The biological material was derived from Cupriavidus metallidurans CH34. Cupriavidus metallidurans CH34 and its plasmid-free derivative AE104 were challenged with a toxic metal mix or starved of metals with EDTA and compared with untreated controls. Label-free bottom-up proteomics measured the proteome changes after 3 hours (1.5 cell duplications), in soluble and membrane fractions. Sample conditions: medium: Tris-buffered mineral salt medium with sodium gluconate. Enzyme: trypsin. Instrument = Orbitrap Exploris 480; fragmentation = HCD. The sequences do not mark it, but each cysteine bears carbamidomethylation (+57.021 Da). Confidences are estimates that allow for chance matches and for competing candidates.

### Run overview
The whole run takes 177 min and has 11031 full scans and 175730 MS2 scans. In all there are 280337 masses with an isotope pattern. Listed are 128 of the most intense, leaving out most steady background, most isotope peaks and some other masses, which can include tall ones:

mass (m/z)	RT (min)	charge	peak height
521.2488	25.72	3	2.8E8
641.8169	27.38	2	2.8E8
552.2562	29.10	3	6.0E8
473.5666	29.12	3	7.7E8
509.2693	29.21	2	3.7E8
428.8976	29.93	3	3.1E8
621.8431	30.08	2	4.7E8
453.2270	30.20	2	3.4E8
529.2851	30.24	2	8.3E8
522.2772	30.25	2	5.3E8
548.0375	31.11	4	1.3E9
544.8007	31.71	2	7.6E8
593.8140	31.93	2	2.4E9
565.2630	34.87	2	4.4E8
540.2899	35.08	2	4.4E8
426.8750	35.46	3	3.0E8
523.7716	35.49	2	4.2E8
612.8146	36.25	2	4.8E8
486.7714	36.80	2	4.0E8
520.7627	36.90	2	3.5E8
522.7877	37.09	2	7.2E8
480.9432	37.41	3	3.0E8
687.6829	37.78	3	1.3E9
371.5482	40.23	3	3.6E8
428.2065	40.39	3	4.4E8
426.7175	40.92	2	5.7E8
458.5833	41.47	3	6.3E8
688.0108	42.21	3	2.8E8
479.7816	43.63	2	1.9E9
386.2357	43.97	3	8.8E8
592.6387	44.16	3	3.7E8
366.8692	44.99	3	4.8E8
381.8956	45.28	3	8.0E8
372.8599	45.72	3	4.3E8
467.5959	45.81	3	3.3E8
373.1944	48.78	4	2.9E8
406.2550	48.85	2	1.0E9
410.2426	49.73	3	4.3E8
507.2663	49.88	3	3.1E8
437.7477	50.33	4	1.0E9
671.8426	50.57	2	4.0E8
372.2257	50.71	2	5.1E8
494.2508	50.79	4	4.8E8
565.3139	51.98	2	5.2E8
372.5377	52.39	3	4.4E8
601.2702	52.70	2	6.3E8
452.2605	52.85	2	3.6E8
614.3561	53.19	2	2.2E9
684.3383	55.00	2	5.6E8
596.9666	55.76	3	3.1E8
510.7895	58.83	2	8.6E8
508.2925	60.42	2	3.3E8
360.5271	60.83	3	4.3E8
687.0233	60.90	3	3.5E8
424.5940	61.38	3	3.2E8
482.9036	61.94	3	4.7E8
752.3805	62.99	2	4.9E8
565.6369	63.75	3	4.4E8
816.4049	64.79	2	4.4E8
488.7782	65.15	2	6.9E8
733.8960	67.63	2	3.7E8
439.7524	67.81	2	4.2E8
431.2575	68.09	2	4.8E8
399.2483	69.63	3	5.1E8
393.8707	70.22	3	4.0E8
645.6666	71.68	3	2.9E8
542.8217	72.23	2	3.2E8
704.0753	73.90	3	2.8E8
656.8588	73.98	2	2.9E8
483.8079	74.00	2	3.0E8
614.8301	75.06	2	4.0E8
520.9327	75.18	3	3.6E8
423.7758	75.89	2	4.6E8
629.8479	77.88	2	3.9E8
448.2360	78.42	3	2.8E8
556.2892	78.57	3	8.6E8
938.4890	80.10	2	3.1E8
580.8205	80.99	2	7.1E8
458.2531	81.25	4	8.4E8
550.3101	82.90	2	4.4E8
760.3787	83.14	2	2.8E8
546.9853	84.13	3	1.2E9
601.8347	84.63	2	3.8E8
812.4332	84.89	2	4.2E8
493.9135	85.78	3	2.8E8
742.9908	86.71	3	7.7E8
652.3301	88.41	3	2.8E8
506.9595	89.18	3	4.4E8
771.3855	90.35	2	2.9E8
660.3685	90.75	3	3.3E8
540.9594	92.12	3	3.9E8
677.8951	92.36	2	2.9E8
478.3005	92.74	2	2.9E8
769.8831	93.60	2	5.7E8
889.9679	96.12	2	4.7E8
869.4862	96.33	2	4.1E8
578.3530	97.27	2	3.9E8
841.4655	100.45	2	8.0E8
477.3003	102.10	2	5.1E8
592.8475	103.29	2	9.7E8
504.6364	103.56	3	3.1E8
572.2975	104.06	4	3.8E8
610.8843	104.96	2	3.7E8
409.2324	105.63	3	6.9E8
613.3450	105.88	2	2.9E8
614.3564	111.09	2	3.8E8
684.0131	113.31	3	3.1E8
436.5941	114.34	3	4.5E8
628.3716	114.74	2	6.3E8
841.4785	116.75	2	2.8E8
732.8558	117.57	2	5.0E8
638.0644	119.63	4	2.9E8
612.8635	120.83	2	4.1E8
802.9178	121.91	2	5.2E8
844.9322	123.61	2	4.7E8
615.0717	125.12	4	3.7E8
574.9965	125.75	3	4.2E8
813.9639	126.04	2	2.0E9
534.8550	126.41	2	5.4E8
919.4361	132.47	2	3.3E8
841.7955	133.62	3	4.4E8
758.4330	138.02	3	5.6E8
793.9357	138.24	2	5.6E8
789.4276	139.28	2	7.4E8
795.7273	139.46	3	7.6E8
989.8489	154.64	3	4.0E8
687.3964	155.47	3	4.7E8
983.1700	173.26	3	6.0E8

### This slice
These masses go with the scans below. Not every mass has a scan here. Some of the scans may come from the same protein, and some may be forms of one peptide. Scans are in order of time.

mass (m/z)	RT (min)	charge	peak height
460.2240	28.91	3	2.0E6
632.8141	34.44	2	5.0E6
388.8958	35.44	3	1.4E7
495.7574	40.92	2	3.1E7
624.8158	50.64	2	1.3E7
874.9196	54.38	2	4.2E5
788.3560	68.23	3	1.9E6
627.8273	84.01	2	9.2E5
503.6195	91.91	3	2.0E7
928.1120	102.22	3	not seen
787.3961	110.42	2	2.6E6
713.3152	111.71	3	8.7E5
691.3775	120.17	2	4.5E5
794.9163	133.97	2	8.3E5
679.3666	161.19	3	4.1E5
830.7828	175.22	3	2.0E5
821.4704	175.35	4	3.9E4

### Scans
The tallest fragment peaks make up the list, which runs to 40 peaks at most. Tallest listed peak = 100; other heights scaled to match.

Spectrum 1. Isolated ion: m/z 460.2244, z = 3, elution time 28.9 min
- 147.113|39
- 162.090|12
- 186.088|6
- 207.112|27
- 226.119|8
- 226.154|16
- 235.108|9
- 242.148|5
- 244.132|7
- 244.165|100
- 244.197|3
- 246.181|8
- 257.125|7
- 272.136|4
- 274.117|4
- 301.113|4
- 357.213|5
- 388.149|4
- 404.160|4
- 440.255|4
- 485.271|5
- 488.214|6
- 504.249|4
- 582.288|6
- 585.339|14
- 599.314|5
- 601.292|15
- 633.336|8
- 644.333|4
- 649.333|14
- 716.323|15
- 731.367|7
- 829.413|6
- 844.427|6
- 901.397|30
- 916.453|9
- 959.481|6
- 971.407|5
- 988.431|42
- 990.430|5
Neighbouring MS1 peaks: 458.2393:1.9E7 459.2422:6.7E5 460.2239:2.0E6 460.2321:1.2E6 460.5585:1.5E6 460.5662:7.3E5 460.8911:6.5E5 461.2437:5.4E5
Assignment: FSGQDLSERDPK - 99%
From: Outer membrane protein assembly factor BamD (comL, Q1LNP1)
Peak annotations: 147.113 is y1 +K | 244.165 is y2 +P | 644.333 is y5 +ERD | 731.367 is y6 +S | 959.481 is y8 +DL | 235.108 is b2 +FS | 226.154 is y2-H2O | 274.117 is b3-H2O | 207.112 is a2 | 186.088 is internal-GQ | 272.136 is internal-RD | 301.113 is internal-GQD | 388.149 is internal-SGQD | 488.214 is internal-SERD

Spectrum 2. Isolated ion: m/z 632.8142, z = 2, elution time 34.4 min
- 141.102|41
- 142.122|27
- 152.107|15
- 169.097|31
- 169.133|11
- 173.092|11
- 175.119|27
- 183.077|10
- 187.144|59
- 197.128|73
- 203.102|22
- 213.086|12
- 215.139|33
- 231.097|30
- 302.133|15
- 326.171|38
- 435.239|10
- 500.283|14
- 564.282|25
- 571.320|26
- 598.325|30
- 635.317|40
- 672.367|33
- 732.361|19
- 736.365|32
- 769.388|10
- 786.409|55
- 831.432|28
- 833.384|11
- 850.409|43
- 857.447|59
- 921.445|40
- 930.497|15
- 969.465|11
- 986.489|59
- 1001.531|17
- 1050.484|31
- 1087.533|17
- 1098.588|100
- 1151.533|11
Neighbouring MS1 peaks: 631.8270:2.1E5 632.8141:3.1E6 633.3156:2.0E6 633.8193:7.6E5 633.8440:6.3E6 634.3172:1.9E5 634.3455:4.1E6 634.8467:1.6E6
Assignment: LTEANTAEM[Oxidation]LR - 99%
From: Signal recognition particle protein (ffh, Q1LIR0)
Peak annotations: 175.119 is y1 +R | 435.239 is y3 +M[Oxidation]L | 564.282 is y4 +E | 635.317 is y5 +A | 736.365 is y6 +T | 850.409 is y7 +N | 921.445 is y8 +A | 1050.484 is y9 +E | 1151.533 is y10 +T | 215.139 is b2 +LT | 500.283 is y4-CH4SO | 571.320 is y5-CH4SO | 672.367 is y6-CH4SO | 786.409 is y7-CH4SO | 833.384 is y7-NH3 | 857.447 is y8-CH4SO | 986.489 is y9-CH4SO | 1087.533 is y10-CH4SO | 197.128 is b2-H2O | 326.171 is b3-H2O | 187.144 is a2 | 302.133 is internal-TEA

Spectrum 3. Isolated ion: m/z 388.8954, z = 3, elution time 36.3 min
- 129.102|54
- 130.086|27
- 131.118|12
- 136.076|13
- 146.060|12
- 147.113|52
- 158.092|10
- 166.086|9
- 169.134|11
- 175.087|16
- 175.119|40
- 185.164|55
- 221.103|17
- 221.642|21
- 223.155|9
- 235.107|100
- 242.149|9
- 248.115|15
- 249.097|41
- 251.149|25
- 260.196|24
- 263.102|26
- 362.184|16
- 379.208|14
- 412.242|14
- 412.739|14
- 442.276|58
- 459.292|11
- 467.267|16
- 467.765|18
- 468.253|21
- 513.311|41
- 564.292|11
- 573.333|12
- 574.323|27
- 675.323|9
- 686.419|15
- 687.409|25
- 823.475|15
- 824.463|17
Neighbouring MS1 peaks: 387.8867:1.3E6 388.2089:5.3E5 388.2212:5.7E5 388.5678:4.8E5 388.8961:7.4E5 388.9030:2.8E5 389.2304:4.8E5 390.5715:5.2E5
Assignment: not identified

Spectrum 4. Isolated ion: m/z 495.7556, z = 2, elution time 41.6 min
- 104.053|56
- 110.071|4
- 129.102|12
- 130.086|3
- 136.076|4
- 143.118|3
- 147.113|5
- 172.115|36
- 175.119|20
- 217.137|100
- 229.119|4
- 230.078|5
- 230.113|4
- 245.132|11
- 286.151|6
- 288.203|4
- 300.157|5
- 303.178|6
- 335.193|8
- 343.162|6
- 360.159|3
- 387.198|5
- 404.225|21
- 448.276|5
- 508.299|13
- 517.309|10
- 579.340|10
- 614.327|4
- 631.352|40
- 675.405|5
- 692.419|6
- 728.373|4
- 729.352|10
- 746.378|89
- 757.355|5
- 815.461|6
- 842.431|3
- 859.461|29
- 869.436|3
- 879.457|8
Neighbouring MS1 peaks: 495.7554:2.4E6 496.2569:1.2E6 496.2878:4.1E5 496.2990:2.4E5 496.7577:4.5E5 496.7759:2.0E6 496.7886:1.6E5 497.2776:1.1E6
Assignment: MLDNLTQR - 99%
From: Signal recognition particle protein (ffh, Q1LIR0)
Peak annotations: 175.119 is y1 +R | 303.178 is y2 +Q | 404.225 is y3 +T | 517.309 is y4 +L | 631.352 is y5 +N | 746.378 is y6 +D | 859.461 is y7 +L | 245.132 is b2 +ML | 360.159 is b3 +D | 286.151 is y2-NH3 | 387.198 is y3-NH3 | 614.327 is y5-NH3 | 728.373 is y6-H2O | 729.352 is y6-NH3 | 842.431 is y7-NH3 | 217.137 is a2 | 229.119 is internal-LD | 230.078 is internal-DN | 230.113 is internal-TQ | 343.162 is internal-LDN | 104.053 is imm(M)
Probably mixed in: ADLLAPHVR (2+, m/z 496.29): 300.157 is b3 | 508.299 is y4 | 579.340 is y5 | 692.419 is y6

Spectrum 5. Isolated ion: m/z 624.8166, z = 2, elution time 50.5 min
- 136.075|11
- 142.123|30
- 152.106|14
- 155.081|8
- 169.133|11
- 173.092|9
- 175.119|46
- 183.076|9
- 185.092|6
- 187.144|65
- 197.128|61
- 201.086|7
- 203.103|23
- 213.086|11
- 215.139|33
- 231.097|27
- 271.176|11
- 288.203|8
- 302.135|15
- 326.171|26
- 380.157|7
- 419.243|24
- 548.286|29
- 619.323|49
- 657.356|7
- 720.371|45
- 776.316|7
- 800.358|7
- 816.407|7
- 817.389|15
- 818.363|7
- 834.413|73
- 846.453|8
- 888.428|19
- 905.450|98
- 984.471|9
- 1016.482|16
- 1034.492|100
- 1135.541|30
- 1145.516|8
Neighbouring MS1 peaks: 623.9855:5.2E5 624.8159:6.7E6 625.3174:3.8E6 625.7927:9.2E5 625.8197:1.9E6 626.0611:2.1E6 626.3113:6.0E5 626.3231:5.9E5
Compared with scan 2, the neutral mass is about 16.00 Da lighter. Recurring here: scan 2's b2 and y1. Shifted by that mass: that scan's y3 to 419.243, y4 to 548.286, y5 to 619.323, y6 to 720.371, y7 to 834.413.
Assignment: LTEANTAEMLR - 99%
From: Signal recognition particle protein (ffh, Q1LIR0)
Peak annotations: 175.119 is y1 +R | 288.203 is y2 +L | 419.243 is y3 +M | 548.286 is y4 +E | 619.323 is y5 +A | 720.371 is y6 +T | 834.413 is y7 +N | 905.450 is y8 +A | 1034.492 is y9 +E | 1135.541 is y10 +T | 215.139 is b2 +LT | 271.176 is y2-NH3 | 816.407 is y7-H2O | 817.389 is y7-NH3 | 888.428 is y8-NH3 | 1016.482 is y9-H2O | 197.128 is b2-H2O | 326.171 is b3-H2O | 187.144 is a2 | 155.081 is internal-TA-H2O | 173.092 is internal-TA | 183.076 is internal-EA-H2O | 201.086 is internal-EA | 203.103 is internal-TE-CO | 213.086 is internal-TE-H2O | 231.097 is internal-TE | 302.135 is internal-TEA

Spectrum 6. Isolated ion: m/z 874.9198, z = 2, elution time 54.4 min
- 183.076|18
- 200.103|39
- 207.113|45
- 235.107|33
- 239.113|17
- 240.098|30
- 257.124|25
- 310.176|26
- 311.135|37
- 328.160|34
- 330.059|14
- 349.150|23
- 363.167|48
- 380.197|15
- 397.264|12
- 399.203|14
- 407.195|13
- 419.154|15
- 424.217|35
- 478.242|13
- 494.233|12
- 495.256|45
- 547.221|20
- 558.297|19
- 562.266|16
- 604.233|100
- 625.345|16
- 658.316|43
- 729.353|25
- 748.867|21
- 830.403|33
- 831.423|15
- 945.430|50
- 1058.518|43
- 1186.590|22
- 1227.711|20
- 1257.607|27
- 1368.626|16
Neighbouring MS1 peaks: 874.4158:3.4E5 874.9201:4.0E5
Assignment: YAQQAQIDTAYANYK via the M+1 peak - 99%
From: Outer membrane protein assembly factor BamD (comL, Q1LNP1)
Peak annotations: 310.176 is y2 +YK | 424.217 is y3 +N | 495.256 is y4 +A | 658.316 is y5 +Y | 729.353 is y6 +A | 830.403 is y7 +T | 945.430 is y8 +D | 1058.518 is y9 +I | 1257.607 is y11 +AQ | 235.107 is b2 +YA | 363.167 is b3 +Q | 562.266 is b5 +QA | 407.195 is y3-NH3 | 1368.626 is y12-NH3 | 207.113 is a2 | 200.103 is internal-AQ | 257.124 is internal-QQ | 328.160 is internal-AQQ | 349.150 is internal-YAN

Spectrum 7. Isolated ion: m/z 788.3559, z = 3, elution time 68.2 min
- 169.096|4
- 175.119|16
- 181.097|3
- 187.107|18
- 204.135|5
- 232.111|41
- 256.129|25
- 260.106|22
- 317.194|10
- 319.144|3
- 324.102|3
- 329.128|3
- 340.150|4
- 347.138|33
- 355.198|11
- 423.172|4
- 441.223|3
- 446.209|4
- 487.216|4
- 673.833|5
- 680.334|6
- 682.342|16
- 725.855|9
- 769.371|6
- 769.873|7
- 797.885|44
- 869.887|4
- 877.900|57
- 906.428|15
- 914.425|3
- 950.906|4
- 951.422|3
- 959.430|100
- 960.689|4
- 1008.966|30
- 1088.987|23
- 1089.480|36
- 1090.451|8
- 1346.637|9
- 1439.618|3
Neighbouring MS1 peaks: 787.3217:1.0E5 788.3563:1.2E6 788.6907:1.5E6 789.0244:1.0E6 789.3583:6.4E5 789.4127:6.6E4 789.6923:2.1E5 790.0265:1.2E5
Assignment: SVCVYCGSSPGFRPEYAEAAR - 99%
From: Cytokinin riboside 5'-monophosphate phosphoribohydrolase (Rmet_0902, Q1LPY8)
Peak annotations: 175.119 is y1 +R | 317.194 is y3 +AA | 680.334 is y6 +YAE | 906.428 is y8 +PE | 682.342 is y12++ | 725.855 is y13++ +S | 769.371 is y14++ +S | 797.885 is y15++ +G | 877.900 is y16++ +C | 1008.966 is y18++ +VY | 1088.987 is y19++ +C | 187.107 is b2 +SV | 347.138 is b3 +C | 446.209 is b4 +V | 959.430 is b17++ | 1346.637 is y12-NH3 | 673.833 is y12-NH3++ | 169.096 is b2-H2O | 329.128 is b3-H2O | 1439.618 is b13-H2O | 950.906 is b17-NH3++ | 319.144 is a3 | 232.111 is internal-VC-CO | 260.106 is internal-VC | 324.102 is internal-YC | 423.172 is internal-CVY | 769.873 is y14++ iso1 | 1089.480 is y19++ iso1

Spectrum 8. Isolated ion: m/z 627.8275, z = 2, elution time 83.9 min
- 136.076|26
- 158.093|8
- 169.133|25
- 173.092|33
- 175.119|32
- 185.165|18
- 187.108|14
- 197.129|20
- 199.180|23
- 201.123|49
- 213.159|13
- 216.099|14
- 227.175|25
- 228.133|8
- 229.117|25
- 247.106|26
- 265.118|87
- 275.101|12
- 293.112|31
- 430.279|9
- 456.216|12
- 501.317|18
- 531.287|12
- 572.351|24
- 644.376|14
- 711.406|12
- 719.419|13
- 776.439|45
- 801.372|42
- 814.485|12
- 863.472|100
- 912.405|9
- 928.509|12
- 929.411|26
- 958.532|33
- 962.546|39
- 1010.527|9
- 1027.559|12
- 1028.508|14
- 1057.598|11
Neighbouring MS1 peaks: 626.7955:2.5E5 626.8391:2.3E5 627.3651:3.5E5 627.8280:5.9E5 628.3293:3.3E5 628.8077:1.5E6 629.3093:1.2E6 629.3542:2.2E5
Assignment: EYVSGFAALAAR - 99%
From: Thioredoxin domain-containing protein (Rmet_3568, Q1LHD6)
Peak annotations: 175.119 is y1 +R | 430.279 is y4 +LAA | 501.317 is y5 +A | 572.351 is y6 +A | 719.419 is y7 +F | 776.439 is y8 +G | 863.472 is y9 +S | 962.546 is y10 +V | 293.112 is b2 +EY | 158.093 is y1-NH3 | 275.101 is b2-H2O | 265.118 is a2 | 187.108 is internal-VS | 136.076 is imm(Y)

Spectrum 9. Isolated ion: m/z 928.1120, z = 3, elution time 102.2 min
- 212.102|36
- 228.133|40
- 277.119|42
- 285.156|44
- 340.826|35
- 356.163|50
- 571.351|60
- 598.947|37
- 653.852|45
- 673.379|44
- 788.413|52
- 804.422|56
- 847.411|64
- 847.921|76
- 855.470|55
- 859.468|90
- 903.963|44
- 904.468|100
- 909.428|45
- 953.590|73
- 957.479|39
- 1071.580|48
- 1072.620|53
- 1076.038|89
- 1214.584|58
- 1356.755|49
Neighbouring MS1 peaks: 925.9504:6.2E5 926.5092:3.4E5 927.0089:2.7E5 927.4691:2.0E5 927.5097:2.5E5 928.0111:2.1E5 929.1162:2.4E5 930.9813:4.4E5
Assignment: no confident match

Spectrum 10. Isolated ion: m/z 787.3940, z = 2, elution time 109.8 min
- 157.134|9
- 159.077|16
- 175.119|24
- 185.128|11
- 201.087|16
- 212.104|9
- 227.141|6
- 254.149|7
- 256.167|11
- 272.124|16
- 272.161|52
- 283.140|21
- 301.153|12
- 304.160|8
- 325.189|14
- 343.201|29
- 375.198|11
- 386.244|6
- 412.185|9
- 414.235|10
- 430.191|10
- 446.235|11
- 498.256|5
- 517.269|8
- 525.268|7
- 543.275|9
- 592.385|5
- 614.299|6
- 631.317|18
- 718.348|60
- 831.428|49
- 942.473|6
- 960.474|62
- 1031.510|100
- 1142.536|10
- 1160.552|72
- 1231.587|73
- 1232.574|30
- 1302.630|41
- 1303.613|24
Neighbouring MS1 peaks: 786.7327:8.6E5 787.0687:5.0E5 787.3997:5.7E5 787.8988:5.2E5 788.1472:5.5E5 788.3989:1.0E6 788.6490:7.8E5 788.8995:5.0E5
Assignment: not identified

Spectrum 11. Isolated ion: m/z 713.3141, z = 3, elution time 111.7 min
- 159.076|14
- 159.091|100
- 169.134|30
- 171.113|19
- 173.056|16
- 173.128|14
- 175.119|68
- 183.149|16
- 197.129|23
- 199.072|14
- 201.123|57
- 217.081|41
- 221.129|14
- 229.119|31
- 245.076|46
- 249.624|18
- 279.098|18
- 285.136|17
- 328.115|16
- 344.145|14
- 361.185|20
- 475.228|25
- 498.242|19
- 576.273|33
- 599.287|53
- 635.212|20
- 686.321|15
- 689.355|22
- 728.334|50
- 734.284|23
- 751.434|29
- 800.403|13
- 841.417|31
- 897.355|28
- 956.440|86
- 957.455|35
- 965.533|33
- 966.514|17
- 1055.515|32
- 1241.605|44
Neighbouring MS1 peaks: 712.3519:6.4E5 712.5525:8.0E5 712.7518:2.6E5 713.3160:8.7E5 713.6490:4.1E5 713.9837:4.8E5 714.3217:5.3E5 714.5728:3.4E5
Assignment: YPDDCFVWVDIETHADR - 99%
From: Thioredoxin domain-containing protein (Rmet_3568, Q1LHD6)
Peak annotations: 175.119 is y1 +R | 361.185 is y3 +AD | 498.242 is y4 +H | 249.624 is y4++ | 599.287 is y5 +T | 728.334 is y6 +E | 841.417 is y7 +I | 956.440 is y8 +D | 1055.515 is y9 +V | 1241.605 is y10 +W | 897.355 is b7 | 201.123 is internal-DI-CO | 229.119 is internal-DI | 328.115 is internal-PDD | 635.212 is internal-PDDCF | 734.284 is internal-PDDCFV | 159.091 is imm(W)

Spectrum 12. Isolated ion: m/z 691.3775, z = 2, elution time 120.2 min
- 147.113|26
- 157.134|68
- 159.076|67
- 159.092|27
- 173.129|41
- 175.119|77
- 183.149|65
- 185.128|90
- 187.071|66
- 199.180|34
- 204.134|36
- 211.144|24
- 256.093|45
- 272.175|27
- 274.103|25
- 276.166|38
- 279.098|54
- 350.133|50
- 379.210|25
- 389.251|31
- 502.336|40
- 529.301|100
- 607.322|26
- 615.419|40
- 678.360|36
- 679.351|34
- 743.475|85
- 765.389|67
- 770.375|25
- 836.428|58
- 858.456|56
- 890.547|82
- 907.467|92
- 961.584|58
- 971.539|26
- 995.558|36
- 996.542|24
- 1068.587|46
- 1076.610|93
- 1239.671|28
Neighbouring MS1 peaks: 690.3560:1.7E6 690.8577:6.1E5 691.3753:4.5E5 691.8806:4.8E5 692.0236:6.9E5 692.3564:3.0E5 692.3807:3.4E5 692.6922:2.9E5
Assignment: AAYDAFQILITR - 99%
From: Outer membrane protein assembly factor BamD (comL, Q1LNP1)
Peak annotations: 175.119 is y1 +R | 276.166 is y2 +T | 389.251 is y3 +I | 502.336 is y4 +L | 615.419 is y5 +I | 743.475 is y6 +Q | 890.547 is y7 +F | 961.584 is y8 +A | 1076.610 is y9 +D | 1239.671 is y10 +Y | 350.133 is internal-AYD

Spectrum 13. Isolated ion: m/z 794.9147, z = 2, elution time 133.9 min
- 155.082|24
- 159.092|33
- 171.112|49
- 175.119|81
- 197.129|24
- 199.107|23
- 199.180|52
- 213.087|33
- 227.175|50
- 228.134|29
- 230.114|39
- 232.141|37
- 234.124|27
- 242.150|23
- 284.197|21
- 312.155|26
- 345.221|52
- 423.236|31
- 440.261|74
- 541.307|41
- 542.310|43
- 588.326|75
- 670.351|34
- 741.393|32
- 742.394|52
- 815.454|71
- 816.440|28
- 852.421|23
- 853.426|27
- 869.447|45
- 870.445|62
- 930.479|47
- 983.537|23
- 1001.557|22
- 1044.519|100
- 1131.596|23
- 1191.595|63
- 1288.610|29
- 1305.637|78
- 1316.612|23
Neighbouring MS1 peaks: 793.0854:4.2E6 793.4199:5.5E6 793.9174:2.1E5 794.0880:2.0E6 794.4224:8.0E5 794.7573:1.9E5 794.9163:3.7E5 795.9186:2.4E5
Assignment: GLINFNDNLGWLGR - 99%
From: Outer membrane protein assembly factor BamD (comL, Q1LNP1)
Peak annotations: 175.119 is y1 +R | 232.141 is y2 +G | 345.221 is y3 +L | 588.326 is y5 +GW | 815.454 is y7 +NL | 930.479 is y8 +D | 1044.519 is y9 +N | 1191.595 is y10 +F | 1305.637 is y11 +N | 171.112 is b2 +GL | 284.197 is b3 +I | 1288.610 is y11-NH3 | 199.180 is internal-LI-CO | 227.175 is internal-LI | 228.134 is internal-IN | 159.092 is imm(W)

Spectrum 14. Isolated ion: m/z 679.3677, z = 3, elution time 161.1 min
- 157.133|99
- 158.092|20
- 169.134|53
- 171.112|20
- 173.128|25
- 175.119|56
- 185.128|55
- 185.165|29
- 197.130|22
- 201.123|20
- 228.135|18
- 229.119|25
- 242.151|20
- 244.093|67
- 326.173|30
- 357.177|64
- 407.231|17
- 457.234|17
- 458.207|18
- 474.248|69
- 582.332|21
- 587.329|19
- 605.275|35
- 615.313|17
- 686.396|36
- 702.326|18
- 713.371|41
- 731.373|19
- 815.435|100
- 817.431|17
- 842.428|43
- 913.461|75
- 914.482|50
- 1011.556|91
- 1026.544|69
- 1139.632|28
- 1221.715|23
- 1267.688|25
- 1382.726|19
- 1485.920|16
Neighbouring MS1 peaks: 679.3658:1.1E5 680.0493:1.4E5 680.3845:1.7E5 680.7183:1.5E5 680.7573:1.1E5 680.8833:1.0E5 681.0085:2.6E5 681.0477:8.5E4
Assignment: unassigned

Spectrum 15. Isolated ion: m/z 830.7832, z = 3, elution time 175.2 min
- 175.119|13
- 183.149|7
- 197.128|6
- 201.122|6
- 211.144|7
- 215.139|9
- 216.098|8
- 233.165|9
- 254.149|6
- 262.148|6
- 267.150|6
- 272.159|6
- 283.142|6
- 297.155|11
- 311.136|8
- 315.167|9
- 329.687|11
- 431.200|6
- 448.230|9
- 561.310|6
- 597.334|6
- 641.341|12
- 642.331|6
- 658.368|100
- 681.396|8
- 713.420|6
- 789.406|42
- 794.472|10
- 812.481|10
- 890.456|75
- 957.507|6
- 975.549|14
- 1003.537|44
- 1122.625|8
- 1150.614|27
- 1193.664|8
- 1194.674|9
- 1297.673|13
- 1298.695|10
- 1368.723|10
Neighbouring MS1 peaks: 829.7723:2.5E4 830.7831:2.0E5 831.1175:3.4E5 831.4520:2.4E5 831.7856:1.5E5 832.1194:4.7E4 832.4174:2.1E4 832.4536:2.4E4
Assignment: VSQLGTLLYFAFFLTMPLWSR - 99%
From: Cytochrome b (petB, Q1LIC5)
Peak annotations: 175.119 is y1 +R | 262.148 is y2 +S | 448.230 is y3 +W | 561.310 is y4 +L | 658.368 is y5 +P | 329.687 is y5++ | 789.406 is y6 +M | 890.456 is y7 +T | 1003.537 is y8 +L | 1150.614 is y9 +F | 1297.673 is y10 +F | 1368.723 is y11 +A | 315.167 is b3 +VSQ | 812.481 is b8 | 975.549 is b9 +Y | 1122.625 is b10 +F | 1193.664 is b11 +A | 431.200 is y3-NH3 | 272.159 is y4-H2O++ | 641.341 is y5-NH3 | 297.155 is b3-H2O | 681.396 is b7-H2O | 794.472 is b8-H2O | 183.149 is internal-PL-CO | 197.128 is internal-TL-H2O | 211.144 is internal-PL | 215.139 is internal-TL | 216.098 is internal-SQ | 1194.674 is b11 iso1

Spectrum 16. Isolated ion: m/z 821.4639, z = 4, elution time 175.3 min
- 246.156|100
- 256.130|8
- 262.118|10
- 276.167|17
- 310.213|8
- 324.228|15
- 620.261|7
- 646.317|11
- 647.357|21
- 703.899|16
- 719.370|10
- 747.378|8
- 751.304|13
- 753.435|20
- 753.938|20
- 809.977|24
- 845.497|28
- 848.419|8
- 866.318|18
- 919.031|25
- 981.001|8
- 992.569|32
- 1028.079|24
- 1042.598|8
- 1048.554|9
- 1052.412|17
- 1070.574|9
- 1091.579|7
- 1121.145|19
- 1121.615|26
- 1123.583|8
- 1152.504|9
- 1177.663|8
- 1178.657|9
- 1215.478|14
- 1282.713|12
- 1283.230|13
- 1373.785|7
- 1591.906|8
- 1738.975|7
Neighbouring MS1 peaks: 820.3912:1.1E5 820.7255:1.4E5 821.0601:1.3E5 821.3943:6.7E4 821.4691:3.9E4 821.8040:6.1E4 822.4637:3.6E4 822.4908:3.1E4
Assignment: ATTANFLPILWAFFAIVLGMVFLRTKDAR - 90%
From: Cytochrome b (petB, Q1LIC5)
Peak annotations: 246.156 is y2 +AR | 647.357 is y11++ | 703.899 is y12++ +L | 753.435 is y13++ +V | 809.977 is y14++ +I | 845.497 is y15++ +A | 919.031 is y16++ +F | 992.569 is y17++ +F | 1028.079 is y18++ +A | 1177.663 is y20++ +LW | 719.370 is b7 | 1042.598 is b10 +PIL | 256.130 is b3-H2O | 262.118 is internal-NF | 324.228 is internal-LPI | 753.938 is y13++ iso1

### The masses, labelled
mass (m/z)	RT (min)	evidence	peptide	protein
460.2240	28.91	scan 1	FSGQDLSERDPK	comL
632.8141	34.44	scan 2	LTEANTAEM[Oxidation]LR	ffh
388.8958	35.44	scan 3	unassigned	-
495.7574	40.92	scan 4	MLDNLTQR	ffh
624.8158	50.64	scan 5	LTEANTAEMLR	ffh
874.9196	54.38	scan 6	YAQQAQIDTAYANYK via the M+1 peak	comL
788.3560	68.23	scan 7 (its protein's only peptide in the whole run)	SVCVYCGSSPGFRPEYAEAAR	Cytokinin riboside 5'-monophosphate phosphoribohydrolase (Q1LPY8) (rests on one peptide)
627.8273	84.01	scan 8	EYVSGFAALAAR	Thioredoxin domain-containing protein (Q1LHD6)
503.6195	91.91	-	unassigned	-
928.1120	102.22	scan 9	unassigned	-
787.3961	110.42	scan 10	unassigned	-
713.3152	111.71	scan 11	YPDDCFVWVDIETHADR	Thioredoxin domain-containing protein (Q1LHD6)
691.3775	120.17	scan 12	AAYDAFQILITR	comL
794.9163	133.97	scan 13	GLINFNDNLGWLGR	comL
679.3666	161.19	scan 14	unassigned	-
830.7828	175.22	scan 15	VSQLGTLLYFAFFLTMPLWSR	petB
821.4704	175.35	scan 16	ATTANFLPILWAFFAIVLGMVFLRTKDAR	petB

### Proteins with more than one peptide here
- Scans 1, 6, 12 and 13: 4 peptides of Outer membrane protein assembly factor BamD (comL, Q1LNP1). These scans cover residues 82-96, 128-153 and 157-168 of its 278 residues.
- Scans 2, 4 and 5: 2 peptides of Signal recognition particle protein (ffh, Q1LIR0). These scans cover residues 1-8 and 22-32 of its 463 residues.
- Scans 8 and 11: 2 peptides of Thioredoxin domain-containing protein (Rmet_3568, Q1LHD6). These scans cover residues 39-67 of its 129 residues.
- Scans 15 and 16: 2 peptides of Cytochrome b (petB, Q1LIC5). These scans cover residues 317-345 and 431-451 of its 467 residues.